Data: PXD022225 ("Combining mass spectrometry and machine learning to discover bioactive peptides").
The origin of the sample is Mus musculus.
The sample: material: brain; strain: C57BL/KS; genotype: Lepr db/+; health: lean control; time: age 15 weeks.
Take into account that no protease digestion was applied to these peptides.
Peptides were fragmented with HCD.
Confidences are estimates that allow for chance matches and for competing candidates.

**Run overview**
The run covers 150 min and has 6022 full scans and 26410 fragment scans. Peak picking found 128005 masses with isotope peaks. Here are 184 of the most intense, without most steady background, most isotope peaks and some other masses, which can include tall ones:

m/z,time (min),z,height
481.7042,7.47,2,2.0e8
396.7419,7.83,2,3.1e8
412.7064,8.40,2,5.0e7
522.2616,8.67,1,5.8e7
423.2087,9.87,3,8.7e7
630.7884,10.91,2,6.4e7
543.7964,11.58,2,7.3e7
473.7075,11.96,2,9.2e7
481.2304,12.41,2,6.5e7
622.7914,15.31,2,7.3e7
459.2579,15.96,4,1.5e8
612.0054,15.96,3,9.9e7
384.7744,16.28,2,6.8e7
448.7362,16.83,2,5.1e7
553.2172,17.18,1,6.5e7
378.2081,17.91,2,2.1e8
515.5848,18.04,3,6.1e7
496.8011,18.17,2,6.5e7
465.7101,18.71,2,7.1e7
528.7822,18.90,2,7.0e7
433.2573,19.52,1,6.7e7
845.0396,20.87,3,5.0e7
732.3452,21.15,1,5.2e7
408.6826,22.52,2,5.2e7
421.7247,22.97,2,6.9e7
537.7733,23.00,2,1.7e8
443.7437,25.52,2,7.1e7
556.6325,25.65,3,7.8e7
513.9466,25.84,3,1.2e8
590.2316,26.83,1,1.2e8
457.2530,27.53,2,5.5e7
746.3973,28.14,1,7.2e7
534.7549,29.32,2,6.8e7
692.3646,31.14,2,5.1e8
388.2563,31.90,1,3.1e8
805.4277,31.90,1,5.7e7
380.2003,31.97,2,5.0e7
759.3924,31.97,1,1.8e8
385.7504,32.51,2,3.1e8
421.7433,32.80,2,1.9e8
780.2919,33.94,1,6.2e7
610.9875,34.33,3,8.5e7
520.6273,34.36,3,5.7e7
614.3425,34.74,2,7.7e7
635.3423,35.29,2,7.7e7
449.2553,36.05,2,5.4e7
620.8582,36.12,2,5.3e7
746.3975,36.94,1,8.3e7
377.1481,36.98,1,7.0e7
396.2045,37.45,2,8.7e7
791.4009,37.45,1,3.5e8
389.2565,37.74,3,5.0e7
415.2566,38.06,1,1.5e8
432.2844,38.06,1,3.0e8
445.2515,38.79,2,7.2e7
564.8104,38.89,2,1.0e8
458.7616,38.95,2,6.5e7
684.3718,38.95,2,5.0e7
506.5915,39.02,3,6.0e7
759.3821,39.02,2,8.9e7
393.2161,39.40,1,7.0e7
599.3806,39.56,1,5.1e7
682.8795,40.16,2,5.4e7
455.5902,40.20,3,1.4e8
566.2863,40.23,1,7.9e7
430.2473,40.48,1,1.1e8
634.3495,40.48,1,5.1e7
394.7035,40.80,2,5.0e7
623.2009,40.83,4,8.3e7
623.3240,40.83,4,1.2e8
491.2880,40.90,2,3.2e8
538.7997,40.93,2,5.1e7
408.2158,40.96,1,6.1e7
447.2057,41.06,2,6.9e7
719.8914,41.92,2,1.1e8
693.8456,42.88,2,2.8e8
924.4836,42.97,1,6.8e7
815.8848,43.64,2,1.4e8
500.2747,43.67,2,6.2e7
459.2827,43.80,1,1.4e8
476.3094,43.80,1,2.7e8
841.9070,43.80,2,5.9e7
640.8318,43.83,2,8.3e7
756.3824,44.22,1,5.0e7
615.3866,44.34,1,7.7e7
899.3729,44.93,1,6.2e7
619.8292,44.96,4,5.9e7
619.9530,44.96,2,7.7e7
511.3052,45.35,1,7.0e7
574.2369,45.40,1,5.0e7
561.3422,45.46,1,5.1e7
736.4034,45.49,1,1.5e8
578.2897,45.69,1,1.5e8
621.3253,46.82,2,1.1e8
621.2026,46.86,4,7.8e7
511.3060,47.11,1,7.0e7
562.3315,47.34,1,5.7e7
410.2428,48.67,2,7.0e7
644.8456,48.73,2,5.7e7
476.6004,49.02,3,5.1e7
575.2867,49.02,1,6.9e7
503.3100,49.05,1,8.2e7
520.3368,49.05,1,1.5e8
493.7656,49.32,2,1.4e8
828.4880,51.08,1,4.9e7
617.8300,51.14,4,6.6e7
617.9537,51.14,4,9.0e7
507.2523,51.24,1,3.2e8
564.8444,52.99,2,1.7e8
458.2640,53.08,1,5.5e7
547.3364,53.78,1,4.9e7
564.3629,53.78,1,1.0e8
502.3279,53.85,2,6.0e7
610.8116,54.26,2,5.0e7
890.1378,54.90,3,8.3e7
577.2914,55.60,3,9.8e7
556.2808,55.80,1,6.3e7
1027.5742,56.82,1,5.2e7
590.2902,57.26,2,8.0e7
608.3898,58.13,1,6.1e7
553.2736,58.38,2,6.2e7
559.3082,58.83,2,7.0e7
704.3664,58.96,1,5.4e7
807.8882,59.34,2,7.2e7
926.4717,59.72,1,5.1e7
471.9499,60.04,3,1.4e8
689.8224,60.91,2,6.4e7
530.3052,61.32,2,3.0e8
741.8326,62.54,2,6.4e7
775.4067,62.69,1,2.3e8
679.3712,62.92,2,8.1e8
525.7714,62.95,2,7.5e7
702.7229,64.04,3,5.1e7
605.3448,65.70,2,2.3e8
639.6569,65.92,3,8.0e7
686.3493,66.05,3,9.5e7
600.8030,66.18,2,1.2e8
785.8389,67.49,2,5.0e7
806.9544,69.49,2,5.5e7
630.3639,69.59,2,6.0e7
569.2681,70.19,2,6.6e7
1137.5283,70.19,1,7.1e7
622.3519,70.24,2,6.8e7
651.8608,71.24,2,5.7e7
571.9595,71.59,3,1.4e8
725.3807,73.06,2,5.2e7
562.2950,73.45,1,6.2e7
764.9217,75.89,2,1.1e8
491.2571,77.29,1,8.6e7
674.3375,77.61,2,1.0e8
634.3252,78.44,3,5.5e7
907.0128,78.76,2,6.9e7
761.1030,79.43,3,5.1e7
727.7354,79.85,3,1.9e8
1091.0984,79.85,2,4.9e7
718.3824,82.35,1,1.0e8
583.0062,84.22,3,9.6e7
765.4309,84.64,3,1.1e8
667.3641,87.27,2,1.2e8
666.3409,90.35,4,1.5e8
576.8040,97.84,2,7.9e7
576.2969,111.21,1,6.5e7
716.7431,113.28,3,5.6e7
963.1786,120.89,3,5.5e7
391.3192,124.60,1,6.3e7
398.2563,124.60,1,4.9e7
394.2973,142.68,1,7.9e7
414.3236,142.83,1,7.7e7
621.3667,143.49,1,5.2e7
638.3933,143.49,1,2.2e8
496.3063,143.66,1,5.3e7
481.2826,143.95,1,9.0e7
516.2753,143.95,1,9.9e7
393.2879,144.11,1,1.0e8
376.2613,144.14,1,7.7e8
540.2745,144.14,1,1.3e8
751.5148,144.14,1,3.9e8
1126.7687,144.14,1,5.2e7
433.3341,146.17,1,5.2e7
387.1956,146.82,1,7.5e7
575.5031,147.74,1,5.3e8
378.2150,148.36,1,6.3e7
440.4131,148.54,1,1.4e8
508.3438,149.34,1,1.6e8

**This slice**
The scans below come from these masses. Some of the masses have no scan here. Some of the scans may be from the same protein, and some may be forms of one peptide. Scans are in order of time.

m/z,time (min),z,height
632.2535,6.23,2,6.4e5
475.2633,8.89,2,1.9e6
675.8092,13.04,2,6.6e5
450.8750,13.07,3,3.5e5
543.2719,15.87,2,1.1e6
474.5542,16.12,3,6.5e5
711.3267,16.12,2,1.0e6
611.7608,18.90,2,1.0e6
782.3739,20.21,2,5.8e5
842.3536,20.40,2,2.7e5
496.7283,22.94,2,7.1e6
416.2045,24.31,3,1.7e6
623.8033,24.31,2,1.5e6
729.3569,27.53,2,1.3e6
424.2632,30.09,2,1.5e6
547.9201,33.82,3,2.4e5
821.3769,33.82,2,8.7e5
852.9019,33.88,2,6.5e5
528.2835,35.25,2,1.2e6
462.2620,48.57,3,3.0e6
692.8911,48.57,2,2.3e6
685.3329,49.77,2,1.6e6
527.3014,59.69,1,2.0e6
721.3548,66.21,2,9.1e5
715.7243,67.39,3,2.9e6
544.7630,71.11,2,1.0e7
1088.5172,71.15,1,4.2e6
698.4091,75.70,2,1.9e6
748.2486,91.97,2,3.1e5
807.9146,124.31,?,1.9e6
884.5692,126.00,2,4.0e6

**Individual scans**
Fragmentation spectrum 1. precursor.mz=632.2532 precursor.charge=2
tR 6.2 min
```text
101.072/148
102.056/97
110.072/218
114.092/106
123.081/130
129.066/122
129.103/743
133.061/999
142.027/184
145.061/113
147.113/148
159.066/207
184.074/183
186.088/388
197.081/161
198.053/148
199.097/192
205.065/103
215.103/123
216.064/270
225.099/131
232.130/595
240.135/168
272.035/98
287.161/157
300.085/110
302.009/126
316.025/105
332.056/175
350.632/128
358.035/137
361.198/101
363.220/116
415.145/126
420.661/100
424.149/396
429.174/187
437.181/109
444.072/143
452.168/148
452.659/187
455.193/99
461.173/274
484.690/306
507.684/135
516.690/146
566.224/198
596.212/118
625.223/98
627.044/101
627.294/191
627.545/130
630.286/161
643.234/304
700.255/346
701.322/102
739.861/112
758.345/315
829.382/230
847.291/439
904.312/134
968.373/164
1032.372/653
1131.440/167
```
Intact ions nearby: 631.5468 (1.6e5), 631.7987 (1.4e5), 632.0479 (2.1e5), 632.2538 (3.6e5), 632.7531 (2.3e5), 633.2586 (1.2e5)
Assignment: HSDSSEGM(+15.99)GQVN - confident
Ion assignments:
y1 +N 133.061
y2 +V 232.130
b2 +HS 225.099
b6 643.234
b7 +G 700.255
b7^2+ 350.632
b8 +M(+15.99) 847.291
b8^2+ 424.149
b9 +G 904.312
b9^2+ 452.659
b10 +Q 1032.372
b10^2+ 516.690
b11 +V 1131.440
b11^2+ 566.224
y2-17 215.103
b6-18 625.223
b8-18^2+ 415.145
b10-64 968.373
b10-18^2+ 507.684
internal-GQ 186.088
internal-GM(+15.99) 205.065
imm(Q) 101.072
imm(E) 102.056
imm(H) 110.072

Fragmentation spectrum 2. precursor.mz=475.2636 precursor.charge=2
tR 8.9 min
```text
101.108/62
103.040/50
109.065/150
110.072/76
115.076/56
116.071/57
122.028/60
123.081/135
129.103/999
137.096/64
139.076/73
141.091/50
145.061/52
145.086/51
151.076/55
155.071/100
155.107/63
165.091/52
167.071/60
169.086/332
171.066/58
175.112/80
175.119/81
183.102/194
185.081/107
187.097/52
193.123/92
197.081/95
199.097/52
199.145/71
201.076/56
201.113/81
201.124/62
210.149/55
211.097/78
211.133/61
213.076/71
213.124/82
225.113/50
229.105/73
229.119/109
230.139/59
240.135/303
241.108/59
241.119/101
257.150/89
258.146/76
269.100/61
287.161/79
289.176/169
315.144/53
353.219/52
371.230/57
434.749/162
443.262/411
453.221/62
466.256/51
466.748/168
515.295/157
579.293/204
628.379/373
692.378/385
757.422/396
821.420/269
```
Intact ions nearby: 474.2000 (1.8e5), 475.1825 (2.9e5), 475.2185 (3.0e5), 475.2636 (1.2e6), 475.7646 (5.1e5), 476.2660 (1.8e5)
Assignment: KELGTVM(+15.99)R - confident
Ion assignments:
y1 +R 175.119
y5 579.293
y6 +L 692.378
y7 +E 821.420
b2 +KE 258.146
b3 +L 371.230
y5-64 515.295
y6-64 628.379
y7-64 757.422
b2-18 240.135
b2-17 241.119
b3-18 353.219
a1 101.108
prec-64^2+ 443.262
prec-18^2+ 466.256
prec-17^2+ 466.748

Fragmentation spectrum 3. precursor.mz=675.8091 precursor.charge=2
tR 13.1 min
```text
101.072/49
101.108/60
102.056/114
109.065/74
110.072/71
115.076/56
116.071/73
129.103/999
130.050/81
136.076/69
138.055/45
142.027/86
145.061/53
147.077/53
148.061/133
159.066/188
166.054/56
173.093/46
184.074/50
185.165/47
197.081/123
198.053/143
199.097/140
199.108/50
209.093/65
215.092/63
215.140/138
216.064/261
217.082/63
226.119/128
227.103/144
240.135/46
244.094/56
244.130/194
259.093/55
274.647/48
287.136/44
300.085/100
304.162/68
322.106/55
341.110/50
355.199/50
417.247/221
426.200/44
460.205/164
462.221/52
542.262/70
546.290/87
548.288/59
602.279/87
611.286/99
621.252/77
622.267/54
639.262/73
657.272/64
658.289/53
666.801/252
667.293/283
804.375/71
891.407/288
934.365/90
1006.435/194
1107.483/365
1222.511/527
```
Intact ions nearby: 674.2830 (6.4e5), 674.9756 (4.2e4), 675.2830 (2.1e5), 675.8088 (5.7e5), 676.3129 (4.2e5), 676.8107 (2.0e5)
Assignment: KDTDSEEEIRE - confident
Ion assignments:
y1 +E 148.061
y2 +R 304.162
y3 +I 417.247
y4 +E 546.290
y6 +EE 804.375
y7 +S 891.407
y8 +D 1006.435
y9 +T 1107.483
y10 +D 1222.511
b2 +KD 244.130
b4 +TD 460.205
b8 934.365
b10^2+ +IR 602.279
y1-18 130.050
y2-17 287.136
b2-18 226.119
b2-17 227.103
a1 101.108
prec-18^2+ 666.801
prec-17^2+ 667.293
internal-DT 217.082
internal-EE 259.093
imm(E) 102.056

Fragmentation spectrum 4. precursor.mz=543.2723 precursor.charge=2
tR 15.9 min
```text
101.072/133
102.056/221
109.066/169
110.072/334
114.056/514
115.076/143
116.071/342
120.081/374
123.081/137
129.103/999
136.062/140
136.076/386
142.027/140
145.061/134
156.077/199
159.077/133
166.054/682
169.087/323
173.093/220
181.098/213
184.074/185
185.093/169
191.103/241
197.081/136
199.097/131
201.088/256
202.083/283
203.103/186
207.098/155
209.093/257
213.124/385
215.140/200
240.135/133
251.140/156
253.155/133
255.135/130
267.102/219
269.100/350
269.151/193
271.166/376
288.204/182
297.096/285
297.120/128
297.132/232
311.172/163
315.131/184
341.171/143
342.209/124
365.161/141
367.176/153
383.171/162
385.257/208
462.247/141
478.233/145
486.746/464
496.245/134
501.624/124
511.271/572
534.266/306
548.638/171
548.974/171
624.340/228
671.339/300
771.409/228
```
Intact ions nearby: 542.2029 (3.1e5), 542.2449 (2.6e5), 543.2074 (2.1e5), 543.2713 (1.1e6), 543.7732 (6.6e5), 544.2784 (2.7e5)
Assignment: (+42.01)-ASNFKKTTM(+15.99) - confident
Ion assignments:
y1 +M(+15.99) 166.054
y2 +T 267.102
y4 +KT 496.245
y5 +K 624.340
y6 +F 771.409
y8^2+ +SN 486.746
b1 +(+42.01)-A 114.056
b2 +S 201.088
b3 +N 315.131
y1-64 102.056
y2-64 203.103
y4-18 478.233
b3-18 297.120
a2 173.093
prec-64^2+ 511.271
prec-18^2+ 534.266
imm(F) 120.081

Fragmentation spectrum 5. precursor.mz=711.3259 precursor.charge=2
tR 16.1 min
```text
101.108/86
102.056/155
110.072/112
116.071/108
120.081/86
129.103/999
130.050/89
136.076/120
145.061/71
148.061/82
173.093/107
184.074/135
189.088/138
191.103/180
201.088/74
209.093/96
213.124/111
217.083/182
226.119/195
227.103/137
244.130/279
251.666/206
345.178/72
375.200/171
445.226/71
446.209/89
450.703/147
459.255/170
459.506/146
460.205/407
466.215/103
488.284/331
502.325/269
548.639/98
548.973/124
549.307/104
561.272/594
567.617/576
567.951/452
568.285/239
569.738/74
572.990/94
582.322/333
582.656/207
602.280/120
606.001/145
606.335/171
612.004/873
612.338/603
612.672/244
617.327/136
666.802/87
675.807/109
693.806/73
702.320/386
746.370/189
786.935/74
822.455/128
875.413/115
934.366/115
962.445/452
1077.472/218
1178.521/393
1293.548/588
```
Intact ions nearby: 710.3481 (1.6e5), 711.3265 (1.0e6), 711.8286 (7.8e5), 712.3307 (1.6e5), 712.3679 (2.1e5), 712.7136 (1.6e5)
Relative to scan 3, this peptide measures about 71.03 Da heavier. Shared peaks include scan 3's b2, b4, b8 and b10^2+. Shifted by that mass: that scan's y2 to 375.200 (y3 here), y3 to 488.284 (y4 here), y4 to 617.327 (y5 here), y6 to 875.413 (y7 here), y7 to 962.445 (y8 here).
Assignment: KDTDSEEEIREA - confident
Ion assignments:
y3 +REA 375.200
y4 +I 488.284
y5 +E 617.327
y6 +E 746.370
y7 +E 875.413
y8 +S 962.445
y9 +D 1077.472
y10 +T 1178.521
y11 +D 1293.548
b2 +KD 244.130
b3 +T 345.178
b4 +D 460.205
b8 934.366
b10^2+ +IR 602.280
b11^2+ +E 666.802
y2-18 201.088
b2-18 226.119
b2-17 227.103
a1 101.108
prec-18^2+ 702.320
imm(E) 102.056

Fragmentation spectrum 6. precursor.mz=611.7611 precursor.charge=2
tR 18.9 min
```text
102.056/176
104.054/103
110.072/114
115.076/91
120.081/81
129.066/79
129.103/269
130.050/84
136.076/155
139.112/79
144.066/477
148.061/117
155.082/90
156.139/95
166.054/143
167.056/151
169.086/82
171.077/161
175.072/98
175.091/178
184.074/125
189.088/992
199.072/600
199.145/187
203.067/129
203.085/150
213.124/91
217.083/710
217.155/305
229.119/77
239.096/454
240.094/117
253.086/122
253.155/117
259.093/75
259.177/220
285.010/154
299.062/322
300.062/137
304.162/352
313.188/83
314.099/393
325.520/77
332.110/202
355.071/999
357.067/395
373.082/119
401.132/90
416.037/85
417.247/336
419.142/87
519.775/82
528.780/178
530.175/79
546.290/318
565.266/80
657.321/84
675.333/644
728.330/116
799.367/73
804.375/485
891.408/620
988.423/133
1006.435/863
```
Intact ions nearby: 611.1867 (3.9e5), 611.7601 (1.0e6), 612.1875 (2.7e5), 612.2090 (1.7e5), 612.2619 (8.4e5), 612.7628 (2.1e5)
Compared with scan 3, this peptide measures about 128.10 Da lighter. Recurring here: that scan's y1, y2, y3, y4, y6, y7 and y8. Shifted by that mass: that scan's b4 to 332.110 (b3 here).
Assignment: DTDSEEEIRE - confident
Ion assignments:
y1 +E 148.061
y2 +R 304.162
y3 +I 417.247
y4 +E 546.290
y5 +E 675.333
y6 +E 804.375
y7 +S 891.408
y8 +D 1006.435
b2 +DT 217.083
b3 +D 332.110
b4 +S 419.142
y1-18 130.050
y5-18 657.321
y8-18 988.423
b2-18 199.072
b3-18 314.099
b4-18 401.132
b5-18 530.175
a2 189.088
internal-DS-28 175.072
internal-DS 203.067
internal-EE 259.093
imm(E) 102.056

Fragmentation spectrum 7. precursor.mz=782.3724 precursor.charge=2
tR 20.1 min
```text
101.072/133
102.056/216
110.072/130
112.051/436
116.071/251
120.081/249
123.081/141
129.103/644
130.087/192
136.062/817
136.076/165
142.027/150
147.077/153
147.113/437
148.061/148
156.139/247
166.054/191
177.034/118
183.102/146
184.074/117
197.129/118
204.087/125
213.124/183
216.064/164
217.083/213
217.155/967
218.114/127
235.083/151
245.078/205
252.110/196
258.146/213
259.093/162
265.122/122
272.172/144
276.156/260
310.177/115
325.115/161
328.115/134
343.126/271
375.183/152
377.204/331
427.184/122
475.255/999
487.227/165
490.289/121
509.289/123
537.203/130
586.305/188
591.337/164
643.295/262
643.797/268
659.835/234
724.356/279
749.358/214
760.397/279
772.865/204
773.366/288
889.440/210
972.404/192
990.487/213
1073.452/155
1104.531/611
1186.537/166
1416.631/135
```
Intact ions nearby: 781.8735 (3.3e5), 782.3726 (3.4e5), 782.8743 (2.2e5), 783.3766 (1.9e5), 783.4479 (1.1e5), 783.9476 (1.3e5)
Assignment: GDSTVNTESATASAPR - fairly confident
Ion assignments:
y2 +PR 272.172
y8 760.397
y9 +E 889.440
y10 +T 990.487
y11 +N 1104.531
b4-18 343.126
prec-18^2+ 773.366
imm(E) 102.056

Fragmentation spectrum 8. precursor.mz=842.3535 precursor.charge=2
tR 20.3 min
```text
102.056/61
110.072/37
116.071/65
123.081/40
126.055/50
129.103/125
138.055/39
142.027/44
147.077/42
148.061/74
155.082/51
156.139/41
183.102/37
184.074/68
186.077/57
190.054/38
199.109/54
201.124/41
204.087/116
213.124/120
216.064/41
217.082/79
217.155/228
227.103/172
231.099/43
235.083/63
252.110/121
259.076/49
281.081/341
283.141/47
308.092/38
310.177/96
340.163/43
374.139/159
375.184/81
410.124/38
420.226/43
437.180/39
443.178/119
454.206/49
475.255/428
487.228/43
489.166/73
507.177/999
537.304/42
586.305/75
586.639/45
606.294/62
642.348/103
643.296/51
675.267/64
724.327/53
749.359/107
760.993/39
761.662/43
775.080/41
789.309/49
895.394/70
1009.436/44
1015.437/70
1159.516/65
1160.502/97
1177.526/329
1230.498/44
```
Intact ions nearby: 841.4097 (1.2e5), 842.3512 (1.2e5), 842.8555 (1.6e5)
Assignment: GPGQNPESQGGPAPEM(+15.99)D - confident
Ion assignments:
y2 +M(+15.99)D 281.081
y3 +E 410.124
y4 +P 507.177
y6 +PA 675.267
y8 +GG 789.309
y12 1230.498
b2 +GP 155.082
b4 +GQ 340.163
b5 +N 454.206
b9 895.394
b11 +GG 1009.436
b13 +PA 1177.526
y2-64 217.082
y4-64 443.178
y4-18 489.166
b5-17 437.180
b13-18 1159.516
b13-17 1160.502
internal-PGQ 283.141
internal-PEM(+15.99) 374.139
imm(E) 102.056

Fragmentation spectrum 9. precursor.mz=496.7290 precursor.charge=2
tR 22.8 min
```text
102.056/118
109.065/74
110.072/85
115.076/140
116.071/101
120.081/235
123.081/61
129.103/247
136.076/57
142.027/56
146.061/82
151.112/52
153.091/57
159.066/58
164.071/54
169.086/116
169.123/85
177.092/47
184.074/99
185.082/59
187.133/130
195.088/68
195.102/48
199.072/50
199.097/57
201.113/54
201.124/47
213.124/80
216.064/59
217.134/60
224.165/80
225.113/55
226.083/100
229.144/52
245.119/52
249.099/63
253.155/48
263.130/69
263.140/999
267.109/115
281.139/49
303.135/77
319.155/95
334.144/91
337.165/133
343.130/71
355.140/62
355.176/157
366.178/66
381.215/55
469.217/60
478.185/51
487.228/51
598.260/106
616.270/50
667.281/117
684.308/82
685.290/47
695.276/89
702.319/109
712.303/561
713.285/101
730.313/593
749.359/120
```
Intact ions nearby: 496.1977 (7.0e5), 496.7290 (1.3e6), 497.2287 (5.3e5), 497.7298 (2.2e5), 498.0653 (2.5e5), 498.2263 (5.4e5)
Assignment: ENSRENPF - leaning
Ion assignments:
y2 +PF 263.140
y6 749.359
b4 487.228
b5 +E 616.270
b6 +N 730.313
y6-18^2+ 366.178
b2-18 226.083
b4-18 469.217
b5-18 598.260
b6-18 712.303
b6-17 713.285
a1 102.056
a6 702.319
imm(F) 120.081

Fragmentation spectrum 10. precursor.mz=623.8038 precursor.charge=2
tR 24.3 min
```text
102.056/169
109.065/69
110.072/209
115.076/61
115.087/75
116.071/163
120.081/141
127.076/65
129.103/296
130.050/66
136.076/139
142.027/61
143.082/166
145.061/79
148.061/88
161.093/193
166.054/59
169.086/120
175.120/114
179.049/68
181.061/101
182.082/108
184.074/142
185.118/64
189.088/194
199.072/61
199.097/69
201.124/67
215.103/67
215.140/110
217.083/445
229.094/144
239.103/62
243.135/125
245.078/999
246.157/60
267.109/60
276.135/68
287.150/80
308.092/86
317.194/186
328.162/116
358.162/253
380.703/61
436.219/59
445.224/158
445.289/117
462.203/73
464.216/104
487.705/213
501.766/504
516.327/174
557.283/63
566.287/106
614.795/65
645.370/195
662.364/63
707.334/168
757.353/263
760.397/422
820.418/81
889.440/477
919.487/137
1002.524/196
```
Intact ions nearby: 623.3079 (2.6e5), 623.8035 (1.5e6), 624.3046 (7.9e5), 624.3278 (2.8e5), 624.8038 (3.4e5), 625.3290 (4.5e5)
Assignment: DELEDEAKAAR - confident
Ion assignments:
y1 +R 175.120
y2 +A 246.157
y3 +A 317.194
y4 +K 445.289
y5 +A 516.327
y6 +E 645.370
y7 +D 760.397
y7^2+ 380.703
y8 +E 889.440
y8^2+ 445.224
y9 +L 1002.524
y9^2+ 501.766
y10^2+ +E 566.287
b2 +DE 245.078
b3 +L 358.162
y8-18^2+ 436.219
y10-18^2+ 557.283
a2 217.083
prec-18^2+ 614.795
internal-AA-28 115.087
internal-AA 143.082
internal-EL-28 215.140
internal-EL 243.135
imm(E) 102.056

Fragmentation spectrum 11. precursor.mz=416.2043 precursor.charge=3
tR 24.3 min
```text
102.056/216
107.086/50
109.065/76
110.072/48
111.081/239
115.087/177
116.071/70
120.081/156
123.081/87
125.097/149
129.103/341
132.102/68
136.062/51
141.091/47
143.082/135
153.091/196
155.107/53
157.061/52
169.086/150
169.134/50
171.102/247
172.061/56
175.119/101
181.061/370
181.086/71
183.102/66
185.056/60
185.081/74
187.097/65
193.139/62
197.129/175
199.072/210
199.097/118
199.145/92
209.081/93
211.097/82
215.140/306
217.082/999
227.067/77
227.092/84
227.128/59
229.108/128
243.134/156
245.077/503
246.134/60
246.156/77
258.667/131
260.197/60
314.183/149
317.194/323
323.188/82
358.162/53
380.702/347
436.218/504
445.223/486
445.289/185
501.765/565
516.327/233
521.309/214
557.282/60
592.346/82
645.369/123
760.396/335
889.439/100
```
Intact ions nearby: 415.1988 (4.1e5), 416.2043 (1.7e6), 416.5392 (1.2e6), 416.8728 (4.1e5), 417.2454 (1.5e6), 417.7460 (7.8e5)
Same neutral mass as scan 10, at another charge and at about the same time. Recurring here: that scan's y4, y5, y6, y7, y7^2+, y8, y8^2+ and y9^2+.
Assignment: DELEDEAKAAR - confident
Ion assignments:
y1 +R 175.119
y2 +A 246.156
y3 +A 317.194
y4 +K 445.289
y5 +A 516.327
y5^2+ 258.667
y6 +E 645.369
y6^2+ 323.188
y7 +D 760.396
y7^2+ 380.702
y8 +E 889.439
y8^2+ 445.223
y9^2+ +L 501.765
b2 +DE 245.077
b3 +L 358.162
y6-18^2+ 314.183
y8-18^2+ 436.218
y10-18^2+ 557.282
b2-18 227.067
a2 217.082
internal-AA-28 115.087
internal-AA 143.082
internal-EL-28 215.140
internal-EL 243.134
imm(E) 102.056

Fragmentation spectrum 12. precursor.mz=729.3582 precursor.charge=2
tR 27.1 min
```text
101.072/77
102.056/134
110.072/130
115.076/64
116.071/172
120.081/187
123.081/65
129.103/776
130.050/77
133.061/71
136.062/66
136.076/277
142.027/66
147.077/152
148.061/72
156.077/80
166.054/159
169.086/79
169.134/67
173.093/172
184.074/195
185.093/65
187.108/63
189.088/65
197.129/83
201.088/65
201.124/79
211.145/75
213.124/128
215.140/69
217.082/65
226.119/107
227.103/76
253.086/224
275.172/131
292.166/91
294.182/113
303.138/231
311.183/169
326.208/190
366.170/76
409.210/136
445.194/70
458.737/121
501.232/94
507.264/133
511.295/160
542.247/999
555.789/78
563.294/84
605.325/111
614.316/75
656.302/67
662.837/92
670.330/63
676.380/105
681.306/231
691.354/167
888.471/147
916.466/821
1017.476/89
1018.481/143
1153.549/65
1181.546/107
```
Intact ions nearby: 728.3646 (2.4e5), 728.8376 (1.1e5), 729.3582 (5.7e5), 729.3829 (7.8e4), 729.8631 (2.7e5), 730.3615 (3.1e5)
Assignment: PGRPGPEPQPPVDD - confident
Ion assignments:
y4 445.194
y5 +P 542.247
b3 +PGR 311.183
b7 691.354
b9 +PQ 916.466
b9^2+ 458.737
b10^2+ +P 507.264
b11^2+ +P 555.789
b12^2+ +V 605.325
b13^2+ +D 662.837
a9 888.471
internal-PPV 294.182
internal-PPVD 409.210
imm(Q) 101.072
imm(E) 102.056

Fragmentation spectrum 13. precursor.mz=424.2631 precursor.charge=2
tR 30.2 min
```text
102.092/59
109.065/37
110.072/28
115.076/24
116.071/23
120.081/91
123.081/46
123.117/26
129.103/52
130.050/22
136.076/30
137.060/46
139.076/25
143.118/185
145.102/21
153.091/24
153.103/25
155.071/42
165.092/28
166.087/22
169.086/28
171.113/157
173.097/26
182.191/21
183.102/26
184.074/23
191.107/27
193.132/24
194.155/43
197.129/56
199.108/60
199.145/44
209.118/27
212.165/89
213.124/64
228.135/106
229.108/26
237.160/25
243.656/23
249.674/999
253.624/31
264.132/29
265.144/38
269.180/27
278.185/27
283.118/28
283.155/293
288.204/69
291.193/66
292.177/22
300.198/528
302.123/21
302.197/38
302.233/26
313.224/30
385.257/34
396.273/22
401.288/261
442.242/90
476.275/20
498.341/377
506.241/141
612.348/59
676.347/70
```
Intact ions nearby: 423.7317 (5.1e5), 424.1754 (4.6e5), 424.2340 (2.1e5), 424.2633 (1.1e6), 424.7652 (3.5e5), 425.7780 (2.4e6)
Assignment: unidentified

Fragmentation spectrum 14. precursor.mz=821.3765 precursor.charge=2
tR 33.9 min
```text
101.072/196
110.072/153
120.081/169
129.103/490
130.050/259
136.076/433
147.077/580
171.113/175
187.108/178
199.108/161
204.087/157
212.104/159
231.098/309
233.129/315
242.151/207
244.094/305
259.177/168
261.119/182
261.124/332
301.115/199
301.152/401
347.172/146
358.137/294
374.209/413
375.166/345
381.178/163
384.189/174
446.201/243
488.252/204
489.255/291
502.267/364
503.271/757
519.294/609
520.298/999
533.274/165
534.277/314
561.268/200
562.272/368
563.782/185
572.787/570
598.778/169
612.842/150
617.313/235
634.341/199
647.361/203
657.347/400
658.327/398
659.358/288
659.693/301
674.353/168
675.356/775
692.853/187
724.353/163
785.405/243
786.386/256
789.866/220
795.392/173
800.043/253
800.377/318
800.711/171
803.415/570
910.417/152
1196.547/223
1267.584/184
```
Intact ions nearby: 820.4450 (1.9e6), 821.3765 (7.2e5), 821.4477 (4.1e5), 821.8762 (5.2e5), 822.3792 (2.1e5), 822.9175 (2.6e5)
Assignment: TPPGEELADSQAAGGNQ - confident
Ion assignments:
y1 +Q 147.077
y2 +N 261.119
y4 +GG 375.166
y5 +A 446.201
b2 +TP 199.108
b7 724.353
b8 +A 795.392
b9 +D 910.417
b12 +SQA 1196.547
b13 +A 1267.584
y1-17 130.050
y2-17 244.094
y3-17 301.115
y4-17 358.137
a2 171.113
imm(Q) 101.072

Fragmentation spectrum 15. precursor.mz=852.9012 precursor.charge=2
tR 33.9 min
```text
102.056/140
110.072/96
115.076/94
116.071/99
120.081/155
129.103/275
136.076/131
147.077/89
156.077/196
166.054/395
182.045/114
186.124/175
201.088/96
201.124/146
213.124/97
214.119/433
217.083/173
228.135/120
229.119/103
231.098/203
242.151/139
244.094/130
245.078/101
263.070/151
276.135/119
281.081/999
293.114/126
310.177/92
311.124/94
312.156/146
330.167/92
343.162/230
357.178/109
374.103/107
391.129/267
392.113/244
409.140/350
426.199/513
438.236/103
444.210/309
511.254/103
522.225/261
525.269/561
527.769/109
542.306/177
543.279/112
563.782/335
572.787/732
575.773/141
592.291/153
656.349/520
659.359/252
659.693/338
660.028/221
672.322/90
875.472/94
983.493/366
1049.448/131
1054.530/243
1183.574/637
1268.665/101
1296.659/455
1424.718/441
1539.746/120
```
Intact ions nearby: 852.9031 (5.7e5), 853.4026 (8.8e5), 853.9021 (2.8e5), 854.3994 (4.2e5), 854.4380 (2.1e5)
Assignment: RSLGQNPTEAELQDM(+15.99) - confident
Ion assignments:
y1 +M(+15.99) 166.054
y2 +D 281.081
y3 +Q 409.140
y4 +L 522.225
y9 1049.448
b5 542.306
b6 +N 656.349
b9 +PTE 983.493
b10 +A 1054.530
b10^2+ 527.769
b11 +E 1183.574
b11^2+ 592.291
b12 +L 1296.659
b13 +Q 1424.718
b14 +D 1539.746
y2-64 217.083
y2-18 263.070
y3-18 391.129
y3-17 392.113
a12 1268.665
internal-EA 201.088
internal-SL 201.124
internal-TE 231.098
internal-LQ 242.151
internal-QD 244.094
internal-LQD 357.178
imm(E) 102.056

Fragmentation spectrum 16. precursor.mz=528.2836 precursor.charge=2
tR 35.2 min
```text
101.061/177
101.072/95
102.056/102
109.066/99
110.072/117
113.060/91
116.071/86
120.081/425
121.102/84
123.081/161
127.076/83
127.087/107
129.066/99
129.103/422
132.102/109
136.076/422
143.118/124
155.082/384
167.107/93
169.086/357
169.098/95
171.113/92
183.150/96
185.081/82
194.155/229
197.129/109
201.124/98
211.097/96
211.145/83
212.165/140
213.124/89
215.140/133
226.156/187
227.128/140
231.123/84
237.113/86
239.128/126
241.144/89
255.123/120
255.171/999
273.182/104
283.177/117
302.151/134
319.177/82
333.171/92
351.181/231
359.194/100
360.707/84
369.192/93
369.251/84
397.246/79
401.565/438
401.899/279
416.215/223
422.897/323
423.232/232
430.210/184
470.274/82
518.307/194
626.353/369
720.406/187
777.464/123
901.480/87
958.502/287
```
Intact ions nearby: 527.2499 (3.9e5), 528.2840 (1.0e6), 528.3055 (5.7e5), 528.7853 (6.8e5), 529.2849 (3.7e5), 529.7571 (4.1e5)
Assignment: PGFQPIGPKD - confident
Ion assignments:
y3 +PKD 359.194
y4 +G 416.215
y6 +PI 626.353
y8 +FQ 901.480
y9 +G 958.502
b2 +PG 155.082
b3 +F 302.151
b4 +Q 430.210
y7-17^2+ 369.192
a2 127.087
internal-GPK 283.177
imm(Q) 101.072
imm(F) 120.081

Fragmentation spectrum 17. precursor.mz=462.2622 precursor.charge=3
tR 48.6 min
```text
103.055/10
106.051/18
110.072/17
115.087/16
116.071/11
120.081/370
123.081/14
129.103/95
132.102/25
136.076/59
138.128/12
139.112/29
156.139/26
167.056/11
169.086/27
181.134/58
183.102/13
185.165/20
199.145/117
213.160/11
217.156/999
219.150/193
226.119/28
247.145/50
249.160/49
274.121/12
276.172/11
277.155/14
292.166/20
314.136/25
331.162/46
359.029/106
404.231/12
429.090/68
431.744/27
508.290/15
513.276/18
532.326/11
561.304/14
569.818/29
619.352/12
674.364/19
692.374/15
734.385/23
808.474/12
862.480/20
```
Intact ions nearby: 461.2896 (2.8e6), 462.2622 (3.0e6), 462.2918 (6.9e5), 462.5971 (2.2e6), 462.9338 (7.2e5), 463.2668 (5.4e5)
Assignment: FVLYKFKQPQS - confident
Ion assignments:
y1 +S 106.051
y3 +PQ 331.162
y6 +FKQ 734.385
y7 +K 862.480
y7^2+ 431.744
y8^2+ +Y 513.276
y9^2+ +L 569.818
y10^2+ +V 619.352
b2 +FV 247.145
y3-17 314.136
y9-17^2+ 561.304
a2 219.150
internal-FKQ 404.231
internal-KFKQ 532.326
imm(F) 120.081
imm(Y) 136.076

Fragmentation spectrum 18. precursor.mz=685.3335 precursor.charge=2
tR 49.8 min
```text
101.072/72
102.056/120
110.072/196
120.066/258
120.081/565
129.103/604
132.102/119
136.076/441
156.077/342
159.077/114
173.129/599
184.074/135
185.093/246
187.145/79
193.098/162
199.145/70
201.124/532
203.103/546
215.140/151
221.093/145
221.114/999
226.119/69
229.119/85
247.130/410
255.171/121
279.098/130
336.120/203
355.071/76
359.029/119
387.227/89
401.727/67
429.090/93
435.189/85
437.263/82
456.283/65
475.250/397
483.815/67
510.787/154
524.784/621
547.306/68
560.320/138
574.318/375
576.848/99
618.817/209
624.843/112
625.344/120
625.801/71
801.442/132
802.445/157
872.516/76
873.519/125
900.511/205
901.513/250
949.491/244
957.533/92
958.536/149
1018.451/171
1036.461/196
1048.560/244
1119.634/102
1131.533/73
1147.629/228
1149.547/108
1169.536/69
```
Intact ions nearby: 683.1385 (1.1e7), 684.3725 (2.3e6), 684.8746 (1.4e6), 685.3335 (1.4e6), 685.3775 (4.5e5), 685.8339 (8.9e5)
Assignment: SLFDKDGDGTITT - fairly confident
Ion assignments:
y1 +T 120.066
y2 +T 221.114
y11 1169.536
b2 +SL 201.124
b10 1036.461
b11 +I 1149.547
b12^2+ +T 625.801
y1-18 102.056
y2-18 203.103
b10-18 1018.451
b11-18 1131.533
a2 173.129
imm(F) 120.081

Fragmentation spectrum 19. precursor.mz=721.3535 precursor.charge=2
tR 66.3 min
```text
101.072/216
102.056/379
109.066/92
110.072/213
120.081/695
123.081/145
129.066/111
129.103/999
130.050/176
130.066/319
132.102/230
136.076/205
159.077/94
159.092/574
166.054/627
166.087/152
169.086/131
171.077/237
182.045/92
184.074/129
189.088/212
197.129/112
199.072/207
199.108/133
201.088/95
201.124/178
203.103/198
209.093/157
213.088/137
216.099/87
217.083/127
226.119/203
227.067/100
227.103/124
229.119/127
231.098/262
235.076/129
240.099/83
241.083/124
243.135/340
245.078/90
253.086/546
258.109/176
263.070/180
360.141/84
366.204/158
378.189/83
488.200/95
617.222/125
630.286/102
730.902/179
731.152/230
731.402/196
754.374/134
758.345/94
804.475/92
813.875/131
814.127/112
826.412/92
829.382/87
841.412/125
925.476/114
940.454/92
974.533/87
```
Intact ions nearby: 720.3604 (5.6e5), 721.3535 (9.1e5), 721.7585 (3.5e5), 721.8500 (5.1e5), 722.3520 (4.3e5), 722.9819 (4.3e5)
Assignment: TEEQIAEFKEAF - leaning
Ion assignments:
y1 +F 166.087
y7 841.412
b2 +TE 231.098
b3 +E 360.141
b4 +Q 488.200
b2-18 213.088
a2 203.103
imm(Q) 101.072
imm(E) 102.056
imm(F) 120.081

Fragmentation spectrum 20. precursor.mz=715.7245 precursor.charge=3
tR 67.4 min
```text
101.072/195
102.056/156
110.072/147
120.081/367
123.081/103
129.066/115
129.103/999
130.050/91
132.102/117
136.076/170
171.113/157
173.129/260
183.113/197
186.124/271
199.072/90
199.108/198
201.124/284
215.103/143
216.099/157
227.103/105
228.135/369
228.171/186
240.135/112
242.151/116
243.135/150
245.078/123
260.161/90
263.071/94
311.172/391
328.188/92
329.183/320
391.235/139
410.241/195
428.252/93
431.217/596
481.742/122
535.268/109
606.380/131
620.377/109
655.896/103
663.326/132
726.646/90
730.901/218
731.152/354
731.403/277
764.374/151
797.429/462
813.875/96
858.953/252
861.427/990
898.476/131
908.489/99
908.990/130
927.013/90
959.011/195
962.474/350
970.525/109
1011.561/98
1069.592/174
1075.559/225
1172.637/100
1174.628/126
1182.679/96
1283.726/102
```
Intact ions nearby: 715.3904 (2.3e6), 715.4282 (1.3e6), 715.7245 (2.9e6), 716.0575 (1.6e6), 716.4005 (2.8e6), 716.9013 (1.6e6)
Assignment: no confident match

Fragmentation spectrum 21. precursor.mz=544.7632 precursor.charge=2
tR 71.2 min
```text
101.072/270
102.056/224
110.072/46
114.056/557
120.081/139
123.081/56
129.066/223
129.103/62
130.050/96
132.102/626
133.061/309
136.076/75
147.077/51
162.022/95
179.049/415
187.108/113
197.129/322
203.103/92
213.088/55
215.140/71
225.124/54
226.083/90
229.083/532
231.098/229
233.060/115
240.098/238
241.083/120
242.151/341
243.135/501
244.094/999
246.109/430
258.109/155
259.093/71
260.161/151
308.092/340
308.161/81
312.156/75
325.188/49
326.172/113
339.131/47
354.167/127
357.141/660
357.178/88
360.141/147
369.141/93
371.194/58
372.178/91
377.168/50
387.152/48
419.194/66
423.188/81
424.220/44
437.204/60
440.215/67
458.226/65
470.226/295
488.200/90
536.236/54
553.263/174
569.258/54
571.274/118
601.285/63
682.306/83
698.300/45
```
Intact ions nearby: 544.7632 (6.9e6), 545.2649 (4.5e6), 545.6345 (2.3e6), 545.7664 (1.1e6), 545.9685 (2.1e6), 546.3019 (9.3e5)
Assignment: (+42.01)-ADQLTEEQI - confident
Ion assignments:
y1 +I 132.102
y2 +Q 260.161
b1 +(+42.01)-A 114.056
b2 +D 229.083
b3 +Q 357.141
b4 +L 470.226
b5 +T 571.274
y2-18 242.151
y2-17 243.135
y3-18 371.194
y3-17 372.178
y5-18 601.285
b3-18 339.131
b5-18 553.263
b6-18 682.306
internal-DQL 357.178
internal-TEE 360.141
internal-EEQ-18 369.141
internal-EEQ 387.152
internal-DQLT 458.226
internal-TEEQ 488.200
imm(Q) 101.072
imm(E) 102.056

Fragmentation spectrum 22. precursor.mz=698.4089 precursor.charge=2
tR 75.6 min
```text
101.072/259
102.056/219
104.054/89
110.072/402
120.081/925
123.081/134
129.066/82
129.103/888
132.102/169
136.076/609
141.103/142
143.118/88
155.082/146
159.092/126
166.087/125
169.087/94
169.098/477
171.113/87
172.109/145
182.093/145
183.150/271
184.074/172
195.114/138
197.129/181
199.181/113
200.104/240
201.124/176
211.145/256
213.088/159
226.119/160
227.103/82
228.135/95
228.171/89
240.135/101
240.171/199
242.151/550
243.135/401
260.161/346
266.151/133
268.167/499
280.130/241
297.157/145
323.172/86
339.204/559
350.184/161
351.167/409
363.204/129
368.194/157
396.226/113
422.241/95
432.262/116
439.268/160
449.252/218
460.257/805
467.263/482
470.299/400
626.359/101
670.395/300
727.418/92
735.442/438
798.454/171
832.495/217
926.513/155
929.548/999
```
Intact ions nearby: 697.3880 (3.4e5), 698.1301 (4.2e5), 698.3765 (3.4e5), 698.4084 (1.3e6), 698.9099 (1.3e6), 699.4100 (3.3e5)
Assignment: QAPAVPPPPAPLQI - confident
Ion assignments:
y1 +I 132.102
y2 +Q 260.161
y4 +PL 470.299
y7 +PPA 735.442
y8 +P 832.495
y9 +P 929.548
b2 +QA 200.104
b3 +P 297.157
b4 +A 368.194
b5 +V 467.263
b10 926.513
y2-18 242.151
y2-17 243.135
b2-18 182.093
b3-17 280.130
b4-18 350.184
b4-17 351.167
b5-18 449.252
a1 101.072
a2 172.109
a5 439.268
internal-APA 240.135
internal-PPA 266.151
internal-PAV 268.167
internal-PLQ 339.204
internal-PPPA 363.204
internal-PPPPA 460.257

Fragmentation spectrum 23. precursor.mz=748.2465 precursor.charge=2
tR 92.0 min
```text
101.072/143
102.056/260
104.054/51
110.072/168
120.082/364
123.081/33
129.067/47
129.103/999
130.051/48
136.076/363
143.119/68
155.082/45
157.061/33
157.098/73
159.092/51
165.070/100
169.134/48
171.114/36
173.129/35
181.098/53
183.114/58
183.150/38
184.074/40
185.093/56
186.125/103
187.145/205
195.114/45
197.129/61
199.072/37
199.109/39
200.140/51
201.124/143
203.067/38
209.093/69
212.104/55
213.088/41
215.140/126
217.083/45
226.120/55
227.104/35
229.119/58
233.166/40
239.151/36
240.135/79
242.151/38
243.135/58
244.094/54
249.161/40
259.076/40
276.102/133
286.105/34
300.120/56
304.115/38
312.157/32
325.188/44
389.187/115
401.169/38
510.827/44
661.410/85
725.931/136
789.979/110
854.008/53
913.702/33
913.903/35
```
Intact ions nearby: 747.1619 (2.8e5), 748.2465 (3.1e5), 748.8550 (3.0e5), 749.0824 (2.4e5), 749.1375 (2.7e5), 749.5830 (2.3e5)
Assignment: no confident match

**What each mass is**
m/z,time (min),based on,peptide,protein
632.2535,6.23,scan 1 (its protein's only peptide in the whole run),HSDSSEGM(+15.99)GQVN,Ndrg4 (rests on one peptide)
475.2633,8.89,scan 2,KELGTVM(+15.99)R,Calm1 (or a close relative)
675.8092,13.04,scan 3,KDTDSEEEIRE,Calm1 (or a close relative)
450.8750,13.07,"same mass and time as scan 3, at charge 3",KDTDSEEEIRE,Calm1 (or a close relative)
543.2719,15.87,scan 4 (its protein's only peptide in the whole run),(+42.01)-ASNFKKTTM(+15.99),Cetn2 (rests on one peptide)
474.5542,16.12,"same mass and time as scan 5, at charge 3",KDTDSEEEIREA,Calm1 (or a close relative)
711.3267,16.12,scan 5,KDTDSEEEIREA,Calm1 (or a close relative)
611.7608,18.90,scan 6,DTDSEEEIRE,Calm1 (or a close relative)
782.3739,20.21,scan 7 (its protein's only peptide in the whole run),GDSTVNTESATASAPR,Slc9a6 (rests on one peptide)
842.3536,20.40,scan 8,GPGQNPESQGGPAPEM(+15.99)D,Pcp2
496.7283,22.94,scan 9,ENSRENPF (uncertain),-
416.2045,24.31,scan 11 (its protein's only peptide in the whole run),DELEDEAKAAR,Coa3 (rests on one peptide)
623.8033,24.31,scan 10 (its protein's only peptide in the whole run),DELEDEAKAAR,Coa3 (rests on one peptide)
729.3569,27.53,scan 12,PGRPGPEPQPPVDD,Letm1
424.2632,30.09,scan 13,unknown,-
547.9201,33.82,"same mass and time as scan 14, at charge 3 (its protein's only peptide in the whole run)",TPPGEELADSQAAGGNQ,Nppc (rests on one peptide)
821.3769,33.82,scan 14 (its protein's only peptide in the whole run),TPPGEELADSQAAGGNQ,Nppc (rests on one peptide)
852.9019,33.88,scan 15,RSLGQNPTEAELQDM(+15.99),Calm1
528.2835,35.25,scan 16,PGFQPIGPKD,Pcp2
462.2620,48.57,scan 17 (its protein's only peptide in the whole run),FVLYKFKQPQS,Maoa (rests on one peptide)
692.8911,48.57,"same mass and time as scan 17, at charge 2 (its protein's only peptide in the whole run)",FVLYKFKQPQS,Maoa (rests on one peptide)
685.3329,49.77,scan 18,SLFDKDGDGTITT,Calm1
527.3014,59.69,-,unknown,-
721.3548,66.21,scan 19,TEEQIAEFKEAF (uncertain),"Calm1 (or a close relative), if the peptide is right"
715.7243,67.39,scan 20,unknown,-
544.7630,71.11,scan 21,(+42.01)-ADQLTEEQI,Calm1 (or a close relative)
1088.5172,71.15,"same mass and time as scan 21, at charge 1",(+42.01)-ADQLTEEQI,Calm1 (or a close relative)
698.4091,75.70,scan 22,QAPAVPPPPAPLQI,Wasf1
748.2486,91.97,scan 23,unknown,-
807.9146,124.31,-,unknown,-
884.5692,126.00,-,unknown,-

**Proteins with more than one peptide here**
- Scans 2, 3, 5, 6, 15, 18 and 21: 7 peptides of Calmodulin-1 (Calm1, P0DP26). These scans cover residues 2-10, 18-52 and 78-89 of its 149 residues. 5 of the peptides could also come from a close relative. Scan 19 may belong here too.
- Scans 8 and 16: 2 peptides of Purkinje cell protein 2 (Pcp2, P12660). These scans cover residues 32-48 and 73-82 of its 120 residues.